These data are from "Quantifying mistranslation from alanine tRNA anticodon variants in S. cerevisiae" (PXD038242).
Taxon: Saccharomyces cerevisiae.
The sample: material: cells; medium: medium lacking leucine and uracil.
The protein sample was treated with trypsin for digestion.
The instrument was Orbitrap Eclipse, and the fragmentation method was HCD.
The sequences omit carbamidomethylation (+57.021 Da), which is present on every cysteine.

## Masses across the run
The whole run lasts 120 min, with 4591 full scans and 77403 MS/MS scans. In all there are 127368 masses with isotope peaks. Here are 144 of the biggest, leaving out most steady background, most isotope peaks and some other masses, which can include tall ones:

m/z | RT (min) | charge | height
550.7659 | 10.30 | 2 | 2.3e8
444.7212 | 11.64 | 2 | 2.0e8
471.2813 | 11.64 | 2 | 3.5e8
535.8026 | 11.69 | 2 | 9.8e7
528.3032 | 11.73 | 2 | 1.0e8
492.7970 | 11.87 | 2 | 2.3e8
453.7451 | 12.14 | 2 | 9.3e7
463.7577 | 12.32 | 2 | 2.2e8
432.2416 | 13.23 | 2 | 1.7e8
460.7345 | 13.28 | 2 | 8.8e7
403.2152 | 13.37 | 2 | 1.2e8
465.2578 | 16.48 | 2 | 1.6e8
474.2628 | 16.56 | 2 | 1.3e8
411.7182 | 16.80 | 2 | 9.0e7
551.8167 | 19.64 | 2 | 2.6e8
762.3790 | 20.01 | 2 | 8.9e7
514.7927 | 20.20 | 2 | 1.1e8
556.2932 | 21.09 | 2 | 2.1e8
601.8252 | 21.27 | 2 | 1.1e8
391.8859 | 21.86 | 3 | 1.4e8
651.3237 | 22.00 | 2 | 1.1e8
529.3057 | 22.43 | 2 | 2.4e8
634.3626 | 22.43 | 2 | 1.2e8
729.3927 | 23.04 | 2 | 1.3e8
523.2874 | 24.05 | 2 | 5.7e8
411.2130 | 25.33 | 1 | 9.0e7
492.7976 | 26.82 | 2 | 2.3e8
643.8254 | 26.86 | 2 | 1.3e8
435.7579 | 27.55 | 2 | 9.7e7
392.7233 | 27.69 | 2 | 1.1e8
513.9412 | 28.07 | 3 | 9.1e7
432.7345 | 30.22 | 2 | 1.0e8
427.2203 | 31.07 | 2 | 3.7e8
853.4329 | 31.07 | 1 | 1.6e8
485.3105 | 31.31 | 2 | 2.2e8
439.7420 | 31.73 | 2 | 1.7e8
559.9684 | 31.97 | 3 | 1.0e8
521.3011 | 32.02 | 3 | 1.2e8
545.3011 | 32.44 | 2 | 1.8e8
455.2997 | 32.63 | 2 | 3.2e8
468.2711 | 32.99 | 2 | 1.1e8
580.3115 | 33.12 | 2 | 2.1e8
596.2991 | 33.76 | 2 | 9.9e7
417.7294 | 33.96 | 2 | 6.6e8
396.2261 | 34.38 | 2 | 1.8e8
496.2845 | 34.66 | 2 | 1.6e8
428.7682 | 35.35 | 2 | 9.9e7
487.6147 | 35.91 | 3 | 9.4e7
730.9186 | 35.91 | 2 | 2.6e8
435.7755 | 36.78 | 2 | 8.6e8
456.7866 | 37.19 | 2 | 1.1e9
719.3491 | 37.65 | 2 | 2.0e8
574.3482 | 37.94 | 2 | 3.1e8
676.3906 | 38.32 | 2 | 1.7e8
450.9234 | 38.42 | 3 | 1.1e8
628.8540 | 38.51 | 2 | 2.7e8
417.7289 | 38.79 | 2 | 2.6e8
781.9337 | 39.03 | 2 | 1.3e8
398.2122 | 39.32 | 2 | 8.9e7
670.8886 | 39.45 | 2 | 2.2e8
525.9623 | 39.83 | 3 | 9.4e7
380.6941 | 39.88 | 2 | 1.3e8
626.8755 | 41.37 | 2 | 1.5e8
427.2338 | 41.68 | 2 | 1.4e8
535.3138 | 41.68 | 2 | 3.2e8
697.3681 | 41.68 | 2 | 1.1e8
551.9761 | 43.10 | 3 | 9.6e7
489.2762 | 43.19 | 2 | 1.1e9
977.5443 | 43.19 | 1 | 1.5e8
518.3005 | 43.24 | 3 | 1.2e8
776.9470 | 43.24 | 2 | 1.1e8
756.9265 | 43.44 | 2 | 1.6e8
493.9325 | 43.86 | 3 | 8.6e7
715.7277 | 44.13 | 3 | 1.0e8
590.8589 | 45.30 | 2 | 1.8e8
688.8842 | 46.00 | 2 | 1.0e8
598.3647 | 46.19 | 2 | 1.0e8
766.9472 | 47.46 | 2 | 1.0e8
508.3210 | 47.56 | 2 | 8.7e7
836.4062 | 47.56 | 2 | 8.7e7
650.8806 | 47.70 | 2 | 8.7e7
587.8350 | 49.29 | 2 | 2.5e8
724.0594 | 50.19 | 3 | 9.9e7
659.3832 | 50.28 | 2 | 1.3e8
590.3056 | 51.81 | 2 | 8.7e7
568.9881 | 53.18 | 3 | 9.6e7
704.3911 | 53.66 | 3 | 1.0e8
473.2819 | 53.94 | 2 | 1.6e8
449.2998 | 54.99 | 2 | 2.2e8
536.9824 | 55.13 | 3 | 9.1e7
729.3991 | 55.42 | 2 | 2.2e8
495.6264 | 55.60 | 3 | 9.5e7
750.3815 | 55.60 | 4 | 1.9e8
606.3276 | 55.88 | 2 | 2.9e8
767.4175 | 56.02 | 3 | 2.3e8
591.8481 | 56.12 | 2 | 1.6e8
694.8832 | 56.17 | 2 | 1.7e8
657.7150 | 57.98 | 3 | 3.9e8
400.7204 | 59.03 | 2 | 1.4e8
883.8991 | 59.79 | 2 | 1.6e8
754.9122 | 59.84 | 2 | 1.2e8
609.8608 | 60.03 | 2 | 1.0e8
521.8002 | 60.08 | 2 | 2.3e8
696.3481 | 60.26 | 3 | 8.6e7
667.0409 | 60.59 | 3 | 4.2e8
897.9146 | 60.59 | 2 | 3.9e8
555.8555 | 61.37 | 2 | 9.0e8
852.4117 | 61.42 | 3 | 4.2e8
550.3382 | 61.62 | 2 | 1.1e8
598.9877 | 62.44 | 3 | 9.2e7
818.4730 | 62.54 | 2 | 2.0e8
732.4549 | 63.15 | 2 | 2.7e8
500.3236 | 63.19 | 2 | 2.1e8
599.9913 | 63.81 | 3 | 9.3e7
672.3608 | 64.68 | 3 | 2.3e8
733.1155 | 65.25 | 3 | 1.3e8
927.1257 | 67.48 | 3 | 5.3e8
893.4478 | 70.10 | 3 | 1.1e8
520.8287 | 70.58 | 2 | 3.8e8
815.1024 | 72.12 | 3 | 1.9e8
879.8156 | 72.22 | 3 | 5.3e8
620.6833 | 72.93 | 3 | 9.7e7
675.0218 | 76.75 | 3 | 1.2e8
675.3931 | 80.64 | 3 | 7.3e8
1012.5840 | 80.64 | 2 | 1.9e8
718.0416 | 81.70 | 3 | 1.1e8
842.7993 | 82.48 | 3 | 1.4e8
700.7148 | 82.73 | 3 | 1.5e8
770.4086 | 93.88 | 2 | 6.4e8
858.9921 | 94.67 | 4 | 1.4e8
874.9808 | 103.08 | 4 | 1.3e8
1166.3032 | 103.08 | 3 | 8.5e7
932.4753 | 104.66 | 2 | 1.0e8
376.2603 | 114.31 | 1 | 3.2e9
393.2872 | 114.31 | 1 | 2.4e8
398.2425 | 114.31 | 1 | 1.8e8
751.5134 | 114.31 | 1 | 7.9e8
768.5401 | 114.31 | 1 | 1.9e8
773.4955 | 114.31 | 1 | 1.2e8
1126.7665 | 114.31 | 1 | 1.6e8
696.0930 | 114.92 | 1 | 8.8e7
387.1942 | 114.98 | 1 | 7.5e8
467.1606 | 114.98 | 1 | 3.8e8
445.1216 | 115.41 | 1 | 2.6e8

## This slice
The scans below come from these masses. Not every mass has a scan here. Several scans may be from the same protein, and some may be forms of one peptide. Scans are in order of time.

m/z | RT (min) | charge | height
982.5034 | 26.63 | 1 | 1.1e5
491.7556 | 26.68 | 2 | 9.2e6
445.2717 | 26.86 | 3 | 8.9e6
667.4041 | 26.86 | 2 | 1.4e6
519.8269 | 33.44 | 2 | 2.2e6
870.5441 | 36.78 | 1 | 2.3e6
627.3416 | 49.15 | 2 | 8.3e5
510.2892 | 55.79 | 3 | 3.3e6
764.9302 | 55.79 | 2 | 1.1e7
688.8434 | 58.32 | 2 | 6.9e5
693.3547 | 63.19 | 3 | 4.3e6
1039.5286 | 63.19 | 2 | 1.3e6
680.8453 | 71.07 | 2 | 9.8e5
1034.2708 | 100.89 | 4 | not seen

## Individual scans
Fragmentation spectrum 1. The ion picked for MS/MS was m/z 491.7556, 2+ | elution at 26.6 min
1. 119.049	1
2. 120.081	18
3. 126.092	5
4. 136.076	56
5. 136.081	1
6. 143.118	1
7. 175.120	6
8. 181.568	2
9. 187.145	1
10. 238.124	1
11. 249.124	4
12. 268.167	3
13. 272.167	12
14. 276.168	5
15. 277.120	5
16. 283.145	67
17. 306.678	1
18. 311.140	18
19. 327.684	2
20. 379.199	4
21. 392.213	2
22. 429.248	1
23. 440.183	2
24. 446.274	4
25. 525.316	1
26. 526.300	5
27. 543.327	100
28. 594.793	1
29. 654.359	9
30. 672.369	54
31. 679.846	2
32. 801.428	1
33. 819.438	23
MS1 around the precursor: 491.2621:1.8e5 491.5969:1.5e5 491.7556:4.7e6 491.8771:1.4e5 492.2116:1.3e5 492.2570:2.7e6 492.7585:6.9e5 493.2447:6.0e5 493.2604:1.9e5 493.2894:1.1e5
Match: YFEPK[Acetyl]TR
Probability correct: 99%
Other contenders: n/a
From: Anthranilate synthase component 1 (TRP2, P00899)
Peak annotations:
m/z 120.08: immonium F
m/z 126.09: immonium K(ac)-NH3
m/z 136.08: immonium Y
m/z 143.12: immonium K(ac)
m/z 175.12: y1
m/z 249.12: internal-FE-CO
m/z 268.17: internal-PK[Acetyl]
m/z 272.17: y4++
m/z 276.17: y2
m/z 277.12: internal-FE
m/z 283.15: a2
m/z 311.14: b2
m/z 327.68: y5-H2O++
m/z 429.25: y3-NH3
m/z 440.18: b3
m/z 446.27: y3
m/z 525.32: y4-H2O
m/z 526.30: y4-NH3
m/z 543.33: y4
m/z 654.36: y5-H2O
m/z 672.37: y5
m/z 801.43: y6-H2O
m/z 819.44: y6

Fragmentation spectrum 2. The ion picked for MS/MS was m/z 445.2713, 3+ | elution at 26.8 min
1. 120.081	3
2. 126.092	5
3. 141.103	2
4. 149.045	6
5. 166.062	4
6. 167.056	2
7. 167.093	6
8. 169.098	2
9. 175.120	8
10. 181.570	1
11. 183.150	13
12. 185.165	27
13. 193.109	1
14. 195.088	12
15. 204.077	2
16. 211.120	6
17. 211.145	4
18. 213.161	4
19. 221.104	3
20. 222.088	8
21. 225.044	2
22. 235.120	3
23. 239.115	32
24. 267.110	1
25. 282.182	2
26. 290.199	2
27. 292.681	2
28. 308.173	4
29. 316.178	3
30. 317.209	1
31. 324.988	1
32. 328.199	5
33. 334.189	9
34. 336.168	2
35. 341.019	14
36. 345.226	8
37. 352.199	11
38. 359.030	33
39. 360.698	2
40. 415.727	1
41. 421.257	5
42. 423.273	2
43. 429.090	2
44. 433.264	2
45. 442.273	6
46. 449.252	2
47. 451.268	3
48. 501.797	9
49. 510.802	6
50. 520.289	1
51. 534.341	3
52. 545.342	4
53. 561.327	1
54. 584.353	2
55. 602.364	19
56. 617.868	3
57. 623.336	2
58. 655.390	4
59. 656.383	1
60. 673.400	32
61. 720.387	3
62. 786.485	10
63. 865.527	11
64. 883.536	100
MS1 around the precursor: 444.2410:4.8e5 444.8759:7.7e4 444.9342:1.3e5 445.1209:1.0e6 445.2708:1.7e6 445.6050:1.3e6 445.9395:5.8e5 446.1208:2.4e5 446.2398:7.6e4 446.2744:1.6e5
Match: VITHPIAGTVK[Acetyl]R
Probability correct: 99%
Other contenders: n/a
From: Anthranilate synthase component 1 (TRP2, P00899)
Peak annotations:
m/z 126.09: immonium K(ac)-NH3
m/z 175.12: y1
m/z 183.15: internal-PI-CO
m/z 185.17: a2
m/z 211.12: internal-TH-CO
m/z 211.15: internal-PI
m/z 213.16: b2
m/z 221.10: internal-TH-H2O
m/z 235.12: internal-HP
m/z 239.12: internal-TH
m/z 282.18: internal-PIA
m/z 292.68: y5-H2O++
m/z 328.20: y2-NH3
m/z 334.19: internal-ITH-H2O
m/z 336.17: internal-THP
m/z 345.23: y2
m/z 352.20: internal-ITH
m/z 423.27: a4
m/z 442.27: y8++
m/z 449.25: internal-ITHP
m/z 451.27: b4
m/z 501.80: y9-H2O++
m/z 510.80: y9++
m/z 545.34: y4
m/z 561.33: y10++
m/z 584.35: y5-H2O
m/z 602.36: y5
m/z 617.87: y11++
m/z 655.39: y6-H2O
m/z 673.40: y6
m/z 786.49: y7
m/z 865.53: y8-H2O
m/z 883.54: y8

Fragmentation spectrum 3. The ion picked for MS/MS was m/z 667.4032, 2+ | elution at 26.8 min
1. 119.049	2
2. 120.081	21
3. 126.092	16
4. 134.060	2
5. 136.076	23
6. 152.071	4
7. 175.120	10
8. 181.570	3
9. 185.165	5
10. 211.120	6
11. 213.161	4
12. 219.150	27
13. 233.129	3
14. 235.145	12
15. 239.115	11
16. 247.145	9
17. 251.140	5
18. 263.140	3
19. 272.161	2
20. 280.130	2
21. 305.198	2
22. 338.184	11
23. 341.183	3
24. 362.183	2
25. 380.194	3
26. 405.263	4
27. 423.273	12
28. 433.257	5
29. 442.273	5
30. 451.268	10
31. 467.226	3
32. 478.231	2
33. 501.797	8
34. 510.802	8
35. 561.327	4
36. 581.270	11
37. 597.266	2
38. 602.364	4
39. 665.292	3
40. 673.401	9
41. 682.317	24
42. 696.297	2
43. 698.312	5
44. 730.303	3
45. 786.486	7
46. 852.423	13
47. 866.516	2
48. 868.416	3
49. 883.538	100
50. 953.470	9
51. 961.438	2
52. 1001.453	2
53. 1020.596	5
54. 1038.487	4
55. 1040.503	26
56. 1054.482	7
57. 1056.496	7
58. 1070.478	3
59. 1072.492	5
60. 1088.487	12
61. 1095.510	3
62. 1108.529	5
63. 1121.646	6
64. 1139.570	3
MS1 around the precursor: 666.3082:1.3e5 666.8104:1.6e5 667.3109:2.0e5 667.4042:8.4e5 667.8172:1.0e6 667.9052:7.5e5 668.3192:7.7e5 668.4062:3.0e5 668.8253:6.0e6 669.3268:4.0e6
Same neutral mass as scan 2, at another charge and at about the same time. Shared peaks include that scan's y1, y5, y6, y7, y8, y8++, y9++ and y10++.
Match: VITHPIAGTVK[Acetyl]R
Probability correct: 99%
Other contenders: n/a
From: Anthranilate synthase component 1 (TRP2, P00899)
Peak annotations:
m/z 126.09: immonium K(ac)-NH3
m/z 175.12: y1
m/z 185.17: a2
m/z 213.16: b2
m/z 423.27: a4
m/z 433.26: b4-H2O
m/z 442.27: y8++
m/z 451.27: b4
m/z 501.80: y9-H2O++
m/z 510.80: y9++
m/z 561.33: y10++
m/z 602.36: y5
m/z 673.40: y6
m/z 786.49: y7
m/z 866.52: y8-NH3
m/z 883.54: y8
m/z 1020.60: y9
m/z 1121.65: y10

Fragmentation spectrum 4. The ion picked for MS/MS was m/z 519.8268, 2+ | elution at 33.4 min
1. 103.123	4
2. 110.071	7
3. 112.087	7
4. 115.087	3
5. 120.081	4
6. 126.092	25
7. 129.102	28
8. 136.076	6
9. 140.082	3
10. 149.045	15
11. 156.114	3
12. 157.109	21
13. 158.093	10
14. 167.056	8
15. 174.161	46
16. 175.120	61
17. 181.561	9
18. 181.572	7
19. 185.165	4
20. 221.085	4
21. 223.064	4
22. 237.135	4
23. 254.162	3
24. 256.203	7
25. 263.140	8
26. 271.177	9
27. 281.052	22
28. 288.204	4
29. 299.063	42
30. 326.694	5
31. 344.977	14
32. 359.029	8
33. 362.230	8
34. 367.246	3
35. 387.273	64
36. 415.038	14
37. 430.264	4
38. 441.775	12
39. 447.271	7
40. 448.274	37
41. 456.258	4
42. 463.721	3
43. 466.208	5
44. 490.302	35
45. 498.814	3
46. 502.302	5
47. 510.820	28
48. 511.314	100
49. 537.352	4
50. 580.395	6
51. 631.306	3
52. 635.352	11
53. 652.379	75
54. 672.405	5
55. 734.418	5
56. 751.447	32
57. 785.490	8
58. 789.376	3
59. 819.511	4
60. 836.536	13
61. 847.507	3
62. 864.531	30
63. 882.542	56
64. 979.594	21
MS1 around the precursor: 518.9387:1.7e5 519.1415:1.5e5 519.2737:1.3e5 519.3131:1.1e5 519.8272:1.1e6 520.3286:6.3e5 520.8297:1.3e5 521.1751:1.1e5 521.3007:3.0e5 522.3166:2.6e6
Match: RPLK[Acetyl]DVLR
Probability correct: 99%
Other contenders: n/a
From: Anthranilate synthase component 1 (TRP2, P00899)
Peak annotations:
m/z 112.09: immonium R-NH3
m/z 126.09: immonium K(ac)-NH3
m/z 157.11: y1-H2O
m/z 158.09: y1-NH3
m/z 175.12: y1
m/z 237.14: b2-NH3
m/z 254.16: b2
m/z 271.18: y2-NH3
m/z 288.20: y2
m/z 326.69: b5++
m/z 367.25: b3
m/z 387.27: y3
m/z 441.78: y7++
m/z 502.30: y4
m/z 510.82: prec-H2O++
m/z 511.31: prec-NH3++
m/z 537.35: b4
m/z 635.35: b5-NH3
m/z 652.38: b5
m/z 672.41: y5
m/z 734.42: b6-NH3
m/z 751.45: b6
m/z 785.49: y6
m/z 836.54: a7
m/z 847.51: b7-NH3
m/z 864.53: b7
m/z 882.54: y7

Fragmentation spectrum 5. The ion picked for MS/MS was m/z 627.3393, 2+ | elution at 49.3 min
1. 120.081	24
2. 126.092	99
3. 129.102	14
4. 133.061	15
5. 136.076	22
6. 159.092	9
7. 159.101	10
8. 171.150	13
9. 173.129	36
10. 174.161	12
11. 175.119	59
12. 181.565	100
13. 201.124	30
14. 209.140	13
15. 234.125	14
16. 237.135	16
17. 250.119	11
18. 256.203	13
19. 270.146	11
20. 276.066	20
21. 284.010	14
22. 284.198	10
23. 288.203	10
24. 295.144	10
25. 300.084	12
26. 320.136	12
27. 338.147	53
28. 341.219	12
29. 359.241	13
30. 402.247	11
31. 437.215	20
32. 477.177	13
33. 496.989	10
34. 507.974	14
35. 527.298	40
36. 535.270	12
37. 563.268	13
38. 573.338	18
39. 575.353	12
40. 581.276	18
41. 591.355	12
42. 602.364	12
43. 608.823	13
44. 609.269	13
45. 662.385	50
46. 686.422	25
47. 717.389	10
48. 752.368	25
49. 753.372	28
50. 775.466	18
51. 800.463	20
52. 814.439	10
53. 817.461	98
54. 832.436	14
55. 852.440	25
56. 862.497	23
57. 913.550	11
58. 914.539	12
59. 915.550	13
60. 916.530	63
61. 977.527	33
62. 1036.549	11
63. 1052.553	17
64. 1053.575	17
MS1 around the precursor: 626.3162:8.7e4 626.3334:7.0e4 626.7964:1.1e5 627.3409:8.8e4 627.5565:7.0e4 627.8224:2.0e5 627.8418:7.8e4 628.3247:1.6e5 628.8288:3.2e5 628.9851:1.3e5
Match: AEHVMLVDLAR
Probability correct: 99%
Other contenders: n/a
From: Anthranilate synthase component 1 (TRP2, P00899)
Peak annotations:
m/z 175.12: y1
m/z 320.14: b3-H2O
m/z 338.15: b3
m/z 359.24: y3
m/z 437.22: b4
m/z 527.30: y9++
m/z 573.34: y5
m/z 686.42: y6
m/z 817.46: y7
m/z 916.53: y8
Probable co-eluting peptide: DCDSLSSLVTR [z=2] - b2 276.07, y5 575.35, y6 662.39, y7 775.47, y8 862.50, y9 977.53

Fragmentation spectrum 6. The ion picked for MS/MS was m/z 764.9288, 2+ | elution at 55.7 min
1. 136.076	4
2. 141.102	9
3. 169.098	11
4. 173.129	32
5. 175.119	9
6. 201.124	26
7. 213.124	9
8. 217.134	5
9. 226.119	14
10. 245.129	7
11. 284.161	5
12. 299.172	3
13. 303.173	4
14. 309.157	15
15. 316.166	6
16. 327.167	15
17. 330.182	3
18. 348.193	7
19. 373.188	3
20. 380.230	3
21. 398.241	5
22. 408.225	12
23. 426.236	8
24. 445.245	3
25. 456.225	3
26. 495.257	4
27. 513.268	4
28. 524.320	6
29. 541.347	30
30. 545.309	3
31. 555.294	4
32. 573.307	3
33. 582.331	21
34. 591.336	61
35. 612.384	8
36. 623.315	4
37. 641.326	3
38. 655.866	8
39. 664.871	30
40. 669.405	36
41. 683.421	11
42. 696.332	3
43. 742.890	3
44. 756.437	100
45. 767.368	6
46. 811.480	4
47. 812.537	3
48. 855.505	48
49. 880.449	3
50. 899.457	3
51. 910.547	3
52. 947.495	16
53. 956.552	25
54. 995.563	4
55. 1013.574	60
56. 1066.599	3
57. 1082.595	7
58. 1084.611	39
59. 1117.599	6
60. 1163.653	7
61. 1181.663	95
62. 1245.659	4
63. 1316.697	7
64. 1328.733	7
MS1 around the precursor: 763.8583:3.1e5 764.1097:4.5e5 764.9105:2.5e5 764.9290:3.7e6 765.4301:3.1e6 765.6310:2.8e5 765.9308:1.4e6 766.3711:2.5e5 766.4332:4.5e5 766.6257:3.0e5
Match: SIFPAGTVSGAPK[Acetyl]VR
Probability correct: 99%
Other contenders: n/a
From: Anthranilate synthase component 1 (TRP2, P00899)
Peak annotations:
m/z 141.10: internal-PA-CO
m/z 169.10: internal-PA
m/z 173.13: a2
m/z 175.12: y1
m/z 201.12: b2
m/z 217.13: internal-FP-CO
m/z 226.12: internal-PAG
m/z 245.13: internal-FP
m/z 316.17: internal-FPA
m/z 327.17: internal-PAGT
m/z 330.18: b3-H2O
m/z 348.19: b3
m/z 373.19: internal-FPAG
m/z 426.24: internal-PAGTV
m/z 445.25: b4
m/z 513.27: internal-PAGTVS
m/z 524.32: y4-NH3
m/z 541.35: y4
m/z 545.31: a6
m/z 555.29: b6-H2O
m/z 573.31: b6
m/z 582.33: y12-H2O++
m/z 591.34: y12++
m/z 612.38: y5
m/z 655.87: y13-H2O++
m/z 664.87: y13++
m/z 669.41: y6
m/z 756.44: y7
m/z 855.51: y8
m/z 899.46: b10-H2O
m/z 956.55: y9
m/z 995.56: y10-H2O
m/z 1013.57: y10
m/z 1066.60: y11-H2O
m/z 1084.61: y11
m/z 1163.65: y12-H2O
m/z 1181.66: y12
m/z 1328.73: y13

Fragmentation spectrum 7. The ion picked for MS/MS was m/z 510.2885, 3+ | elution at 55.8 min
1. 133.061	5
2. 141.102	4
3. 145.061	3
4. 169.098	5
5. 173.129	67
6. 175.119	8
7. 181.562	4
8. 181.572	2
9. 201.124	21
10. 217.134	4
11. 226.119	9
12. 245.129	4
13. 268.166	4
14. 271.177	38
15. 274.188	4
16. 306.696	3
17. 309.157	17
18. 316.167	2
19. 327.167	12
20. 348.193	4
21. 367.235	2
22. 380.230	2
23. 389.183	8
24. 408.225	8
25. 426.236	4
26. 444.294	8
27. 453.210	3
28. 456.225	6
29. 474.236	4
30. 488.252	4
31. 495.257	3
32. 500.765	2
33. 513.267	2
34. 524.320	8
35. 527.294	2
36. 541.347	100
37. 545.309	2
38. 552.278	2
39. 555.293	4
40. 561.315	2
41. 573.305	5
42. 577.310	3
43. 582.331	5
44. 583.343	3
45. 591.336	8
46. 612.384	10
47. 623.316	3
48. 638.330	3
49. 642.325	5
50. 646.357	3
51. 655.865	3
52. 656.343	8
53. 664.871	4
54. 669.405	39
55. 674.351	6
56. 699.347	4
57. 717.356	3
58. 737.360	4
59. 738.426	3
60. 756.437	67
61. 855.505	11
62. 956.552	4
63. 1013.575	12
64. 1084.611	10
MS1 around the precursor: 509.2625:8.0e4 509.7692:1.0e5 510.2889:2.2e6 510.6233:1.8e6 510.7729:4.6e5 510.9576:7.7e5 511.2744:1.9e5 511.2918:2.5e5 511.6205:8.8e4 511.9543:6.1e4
Same neutral mass as scan 6, at another charge and at about the same time. Shared peaks include scan 6's y6, y7, y8, y9, y10, y11, y12++ and y13++.
Match: SIFPAGTVSGAPK[Acetyl]VR
Probability correct: 99%
Other contenders: n/a
From: Anthranilate synthase component 1 (TRP2, P00899)
Peak annotations:
m/z 141.10: internal-PA-CO
m/z 145.06: internal-SG
m/z 169.10: internal-PA
m/z 173.13: a2
m/z 175.12: y1
m/z 201.12: b2
m/z 217.13: internal-FP-CO
m/z 226.12: internal-PAG
m/z 245.13: internal-FP
m/z 268.17: internal-PK[Acetyl]
m/z 271.18: y4++
m/z 274.19: y2
m/z 306.70: y5++
m/z 316.17: internal-FPA
m/z 327.17: internal-PAGT
m/z 348.19: b3
m/z 367.24: internal-PK[Acetyl]V
m/z 426.24: internal-PAGTV
m/z 444.29: y3
m/z 513.27: internal-PAGTVS
m/z 524.32: y4-NH3
m/z 541.35: y4
m/z 545.31: a6
m/z 555.29: b6-H2O
m/z 573.31: b6
m/z 582.33: y12-H2O++
m/z 591.34: y12++
m/z 612.38: y5
m/z 646.36: a7
m/z 655.87: y13-H2O++
m/z 656.34: b7-H2O
m/z 664.87: y13++
m/z 669.41: y6
m/z 674.35: b7
m/z 738.43: y7-H2O
m/z 756.44: y7
m/z 855.51: y8
m/z 956.55: y9
m/z 1013.58: y10
m/z 1084.61: y11

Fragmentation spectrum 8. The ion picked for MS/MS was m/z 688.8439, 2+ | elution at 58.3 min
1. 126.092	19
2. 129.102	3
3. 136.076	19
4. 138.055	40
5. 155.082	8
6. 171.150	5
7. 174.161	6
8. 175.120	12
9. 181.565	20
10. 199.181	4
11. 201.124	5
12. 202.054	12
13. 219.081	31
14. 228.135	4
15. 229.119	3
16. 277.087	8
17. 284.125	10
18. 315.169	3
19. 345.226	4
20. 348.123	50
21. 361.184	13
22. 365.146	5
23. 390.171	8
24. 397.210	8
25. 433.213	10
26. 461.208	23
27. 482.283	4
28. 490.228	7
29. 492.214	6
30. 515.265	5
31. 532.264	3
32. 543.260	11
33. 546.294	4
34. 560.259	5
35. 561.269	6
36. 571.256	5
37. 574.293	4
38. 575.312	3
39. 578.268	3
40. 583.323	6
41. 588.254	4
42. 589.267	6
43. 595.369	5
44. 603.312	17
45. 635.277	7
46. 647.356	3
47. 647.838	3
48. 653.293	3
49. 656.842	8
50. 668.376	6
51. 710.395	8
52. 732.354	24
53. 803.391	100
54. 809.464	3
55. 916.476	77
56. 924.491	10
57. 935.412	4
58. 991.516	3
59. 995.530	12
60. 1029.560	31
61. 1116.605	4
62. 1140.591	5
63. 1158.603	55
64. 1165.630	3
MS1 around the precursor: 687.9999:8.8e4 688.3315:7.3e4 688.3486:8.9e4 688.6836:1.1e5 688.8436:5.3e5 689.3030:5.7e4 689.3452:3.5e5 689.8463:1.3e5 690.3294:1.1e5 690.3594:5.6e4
Match: AM[Oxidation]ELIAELEGER
Probability correct: 99%
Other contenders: n/a
From: Anthranilate synthase component 1 (TRP2, P00899)
Peak annotations:
m/z 155.08: b2-CH4SO
m/z 175.12: y1
m/z 219.08: b2
m/z 277.09: internal-M[Oxidation]E
m/z 284.13: b3-CH4SO
m/z 348.12: b3
m/z 361.18: y3
m/z 390.17: internal-M[Oxidation]EL
m/z 397.21: b4-CH4SO
m/z 433.21: a4
m/z 461.21: b4
m/z 490.23: y4
m/z 546.29: a5
m/z 574.29: b5
m/z 603.31: y5
m/z 656.84: prec-CH4SO++
m/z 732.35: y6
m/z 803.39: y7
m/z 916.48: y8
m/z 1029.56: y9
m/z 1140.59: y10-H2O
m/z 1158.60: y10

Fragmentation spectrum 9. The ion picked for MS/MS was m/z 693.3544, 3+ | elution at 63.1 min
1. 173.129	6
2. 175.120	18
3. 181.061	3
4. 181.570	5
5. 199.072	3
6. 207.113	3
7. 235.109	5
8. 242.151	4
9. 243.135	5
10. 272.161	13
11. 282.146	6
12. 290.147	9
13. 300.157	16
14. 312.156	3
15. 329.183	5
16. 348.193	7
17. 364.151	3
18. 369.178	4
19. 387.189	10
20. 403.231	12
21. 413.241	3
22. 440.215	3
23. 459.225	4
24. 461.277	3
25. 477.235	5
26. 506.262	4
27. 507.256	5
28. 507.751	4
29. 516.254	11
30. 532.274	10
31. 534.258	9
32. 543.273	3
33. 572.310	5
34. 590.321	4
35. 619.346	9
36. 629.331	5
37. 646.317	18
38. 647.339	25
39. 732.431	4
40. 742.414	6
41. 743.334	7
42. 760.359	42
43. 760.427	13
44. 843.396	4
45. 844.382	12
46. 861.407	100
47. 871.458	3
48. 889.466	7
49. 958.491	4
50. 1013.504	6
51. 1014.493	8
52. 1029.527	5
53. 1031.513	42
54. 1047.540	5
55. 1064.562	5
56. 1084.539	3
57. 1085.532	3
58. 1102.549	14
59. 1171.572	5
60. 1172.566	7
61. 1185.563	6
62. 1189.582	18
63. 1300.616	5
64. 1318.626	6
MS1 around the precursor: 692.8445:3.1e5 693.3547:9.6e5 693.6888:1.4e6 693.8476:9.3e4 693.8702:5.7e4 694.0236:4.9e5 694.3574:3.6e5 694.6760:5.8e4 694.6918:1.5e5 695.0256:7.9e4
Match: K[Acetyl]ESFLLESAK[Acetyl]TNNELDR
Probability correct: 80%
Other contenders: [Acetyl]-KESFLLESAK[Acetyl]TNNELDR (confidence 5%)
Same sequence; the site is what is uncertain.
From: Anthranilate synthase component 1 (TRP2, P00899)
Peak annotations (best match):
m/z 175.12: y1
m/z 207.11: internal-SF-CO
m/z 235.11: internal-SF
m/z 242.15: internal-AK[Acetyl]
m/z 243.14: internal-LE
m/z 272.16: a2
m/z 282.15: b2-H2O
m/z 290.15: y2
m/z 300.16: b2
m/z 329.18: internal-SAK[Acetyl]
m/z 348.19: internal-SFL
m/z 364.15: internal-ESF
m/z 369.18: b3-H2O
m/z 387.19: b3
m/z 403.23: y3
m/z 461.28: internal-SFLL
m/z 477.24: internal-ESFL
m/z 506.26: a4
m/z 507.26: y8-H2O++
m/z 507.75: y8-NH3++
m/z 532.27: y4
m/z 534.26: b4
m/z 619.35: a5
m/z 629.33: b5-H2O
m/z 646.32: y5
m/z 647.34: b5
m/z 732.43: a6
m/z 742.41: b6-H2O
m/z 743.33: y6-NH3
m/z 760.36: y6
m/z 760.43: b6
m/z 843.40: y7-H2O
m/z 844.38: y7-NH3
m/z 861.41: y7
m/z 871.46: b7-H2O
m/z 889.47: b7
m/z 958.49: b8-H2O
m/z 1013.50: y8-H2O
m/z 1014.49: y8-NH3
m/z 1029.53: b9-H2O
m/z 1031.51: y8
m/z 1047.54: b9
m/z 1084.54: y9-H2O
m/z 1085.53: y9-NH3
m/z 1102.55: y9
m/z 1171.57: y10-H2O
m/z 1172.57: y10-NH3
m/z 1189.58: y10
m/z 1300.62: y11-H2O
m/z 1318.63: y11

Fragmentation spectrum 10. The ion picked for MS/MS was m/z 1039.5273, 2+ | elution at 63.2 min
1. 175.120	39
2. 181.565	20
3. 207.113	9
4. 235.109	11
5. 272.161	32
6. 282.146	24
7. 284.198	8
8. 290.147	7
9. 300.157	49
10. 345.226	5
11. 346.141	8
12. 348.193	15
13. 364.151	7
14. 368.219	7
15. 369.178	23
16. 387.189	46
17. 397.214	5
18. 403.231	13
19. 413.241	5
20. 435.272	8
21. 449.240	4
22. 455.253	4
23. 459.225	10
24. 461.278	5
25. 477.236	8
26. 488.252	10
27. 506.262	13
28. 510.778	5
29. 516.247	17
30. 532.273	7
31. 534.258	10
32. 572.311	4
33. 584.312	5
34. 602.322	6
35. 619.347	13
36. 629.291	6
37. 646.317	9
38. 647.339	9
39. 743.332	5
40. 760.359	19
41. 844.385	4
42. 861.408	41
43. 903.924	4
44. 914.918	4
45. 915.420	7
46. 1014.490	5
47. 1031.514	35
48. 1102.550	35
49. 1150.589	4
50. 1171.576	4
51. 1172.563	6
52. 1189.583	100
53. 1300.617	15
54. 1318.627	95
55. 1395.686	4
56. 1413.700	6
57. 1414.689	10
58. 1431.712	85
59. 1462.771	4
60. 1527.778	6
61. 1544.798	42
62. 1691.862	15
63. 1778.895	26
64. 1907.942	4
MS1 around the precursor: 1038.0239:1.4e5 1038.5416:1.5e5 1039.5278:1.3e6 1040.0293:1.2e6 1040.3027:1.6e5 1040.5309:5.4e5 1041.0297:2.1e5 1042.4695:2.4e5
Match: K[Acetyl]ESFLLESAK[Acetyl]TNNELDR
Probability correct: 90%
Other contenders: n/a
From: Anthranilate synthase component 1 (TRP2, P00899)
Peak annotations:
m/z 175.12: y1
m/z 207.11: internal-SF-CO
m/z 235.11: internal-SF
m/z 272.16: a2
m/z 282.15: b2-H2O
m/z 290.15: y2
m/z 300.16: b2
m/z 346.14: internal-ESF-H2O
m/z 348.19: internal-SFL
m/z 364.15: internal-ESF
m/z 369.18: b3-H2O
m/z 387.19: b3
m/z 403.23: y3
m/z 461.28: internal-SFLL
m/z 477.24: internal-ESFL
m/z 506.26: a4
m/z 516.25: b4-H2O
m/z 532.27: y4
m/z 534.26: b4
m/z 619.35: a5
m/z 629.29: y5-NH3
m/z 646.32: y5
m/z 647.34: b5
m/z 743.33: y6-NH3
m/z 760.36: y6
m/z 844.39: y7-NH3
m/z 861.41: y7
m/z 1014.49: y8-NH3
m/z 1031.51: y8
m/z 1102.55: y9
m/z 1171.58: y10-H2O
m/z 1172.56: y10-NH3
m/z 1189.58: y10
m/z 1300.62: y11-H2O
m/z 1318.63: y11
m/z 1413.70: y12-H2O
m/z 1414.69: y12-NH3
m/z 1431.71: y12
m/z 1527.78: y13-NH3
m/z 1544.80: y13
m/z 1691.86: y14
m/z 1778.90: y15
m/z 1907.94: y16

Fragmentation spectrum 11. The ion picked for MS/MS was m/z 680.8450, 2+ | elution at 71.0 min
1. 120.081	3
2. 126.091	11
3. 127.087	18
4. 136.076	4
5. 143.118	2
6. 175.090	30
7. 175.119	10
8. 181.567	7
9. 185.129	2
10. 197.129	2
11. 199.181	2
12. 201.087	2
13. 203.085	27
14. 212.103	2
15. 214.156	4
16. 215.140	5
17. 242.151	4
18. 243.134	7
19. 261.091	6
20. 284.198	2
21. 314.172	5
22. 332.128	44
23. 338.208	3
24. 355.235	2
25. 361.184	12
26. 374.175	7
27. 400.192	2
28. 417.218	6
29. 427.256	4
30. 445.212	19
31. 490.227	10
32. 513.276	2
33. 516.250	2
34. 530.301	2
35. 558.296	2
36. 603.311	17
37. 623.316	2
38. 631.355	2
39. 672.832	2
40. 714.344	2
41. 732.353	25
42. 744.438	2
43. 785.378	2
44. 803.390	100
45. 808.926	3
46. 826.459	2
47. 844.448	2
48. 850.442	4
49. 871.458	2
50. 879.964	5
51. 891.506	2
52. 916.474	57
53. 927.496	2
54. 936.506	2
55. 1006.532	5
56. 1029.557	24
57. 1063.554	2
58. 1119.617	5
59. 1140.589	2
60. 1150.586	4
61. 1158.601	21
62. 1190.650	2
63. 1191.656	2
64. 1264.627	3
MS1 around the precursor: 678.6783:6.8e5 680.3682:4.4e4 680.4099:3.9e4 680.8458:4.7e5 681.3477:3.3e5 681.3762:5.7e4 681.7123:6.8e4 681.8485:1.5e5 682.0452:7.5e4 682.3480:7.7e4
Against scan 8, this peptide measures about 16.00 Da lighter. Recurring here: that scan's y3, y4, y5, y6, y7, y8, y9 and y10. Moved by the same mass: that scan's b2 to 203.09, b3 to 332.13, b4 to 445.21, b5 to 558.30.
Match: AMELIAELEGER
Probability correct: 99%
Other contenders: n/a
From: Anthranilate synthase component 1 (TRP2, P00899)
Peak annotations:
m/z 175.09: a2
m/z 175.12: y1
m/z 185.13: internal-IA
m/z 201.09: internal-AE
m/z 203.09: b2
m/z 215.14: internal-EL-CO
m/z 243.13: internal-EL
m/z 261.09: internal-ME
m/z 314.17: internal-IAE
m/z 332.13: b3
m/z 361.18: y3
m/z 374.18: internal-MEL
m/z 417.22: a4
m/z 427.26: internal-ELIA
m/z 445.21: b4
m/z 490.23: y4
m/z 530.30: a5
m/z 558.30: b5
m/z 603.31: y5
m/z 714.34: y6-H2O
m/z 732.35: y6
m/z 785.38: y7-H2O
m/z 803.39: y7
m/z 871.46: b8
m/z 916.47: y8
m/z 1029.56: y9
m/z 1140.59: y10-H2O
m/z 1158.60: y10

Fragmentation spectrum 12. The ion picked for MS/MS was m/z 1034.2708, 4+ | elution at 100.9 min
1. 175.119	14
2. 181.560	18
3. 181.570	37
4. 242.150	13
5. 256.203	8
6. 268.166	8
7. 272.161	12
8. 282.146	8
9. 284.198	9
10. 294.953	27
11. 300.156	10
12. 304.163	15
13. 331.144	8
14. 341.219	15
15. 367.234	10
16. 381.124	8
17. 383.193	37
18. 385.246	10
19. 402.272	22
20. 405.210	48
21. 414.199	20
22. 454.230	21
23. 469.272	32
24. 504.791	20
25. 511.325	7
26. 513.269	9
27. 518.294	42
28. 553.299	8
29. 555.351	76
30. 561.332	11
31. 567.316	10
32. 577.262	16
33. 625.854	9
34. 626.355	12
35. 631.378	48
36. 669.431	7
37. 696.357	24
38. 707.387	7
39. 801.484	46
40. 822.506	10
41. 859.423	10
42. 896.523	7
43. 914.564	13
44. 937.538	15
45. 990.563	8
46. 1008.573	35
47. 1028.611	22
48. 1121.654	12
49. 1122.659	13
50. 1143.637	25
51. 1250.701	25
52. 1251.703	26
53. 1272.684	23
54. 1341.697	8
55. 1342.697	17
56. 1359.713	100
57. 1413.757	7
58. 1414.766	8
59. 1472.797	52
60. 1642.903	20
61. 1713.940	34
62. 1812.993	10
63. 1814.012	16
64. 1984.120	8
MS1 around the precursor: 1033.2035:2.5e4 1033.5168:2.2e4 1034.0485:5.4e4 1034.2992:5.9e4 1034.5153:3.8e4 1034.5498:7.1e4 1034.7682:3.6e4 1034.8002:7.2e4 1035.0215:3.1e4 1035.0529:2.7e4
Match: unknown

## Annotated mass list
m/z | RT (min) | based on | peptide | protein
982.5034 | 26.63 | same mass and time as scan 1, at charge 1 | YFEPK[Acetyl]TR | TRP2
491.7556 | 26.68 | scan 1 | YFEPK[Acetyl]TR | TRP2
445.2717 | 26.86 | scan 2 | VITHPIAGTVK[Acetyl]R | TRP2
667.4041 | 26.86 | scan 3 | VITHPIAGTVK[Acetyl]R | TRP2
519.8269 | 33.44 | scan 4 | RPLK[Acetyl]DVLR | TRP2
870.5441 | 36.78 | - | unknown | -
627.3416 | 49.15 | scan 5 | AEHVMLVDLAR | TRP2
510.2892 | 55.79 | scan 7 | SIFPAGTVSGAPK[Acetyl]VR | TRP2
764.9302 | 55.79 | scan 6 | SIFPAGTVSGAPK[Acetyl]VR | TRP2
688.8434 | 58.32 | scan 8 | AM[Oxidation]ELIAELEGER | TRP2
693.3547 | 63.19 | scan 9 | K[Acetyl]ESFLLESAK[Acetyl]TNNELDR (site uncertain) | TRP2
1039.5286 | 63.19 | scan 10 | K[Acetyl]ESFLLESAK[Acetyl]TNNELDR | TRP2
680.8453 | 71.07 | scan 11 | AMELIAELEGER | TRP2
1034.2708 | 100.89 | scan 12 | unknown | -

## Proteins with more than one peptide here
- Scans 1, 2, 3, 4, 5, 6, 7, 8, 9, 10 and 11: 7 peptides of Anthranilate synthase component 1 (TRP2, P00899). These scans cover residues 58-74, 136-150, 309-320, 342-352 and 401-427 of its 507 residues.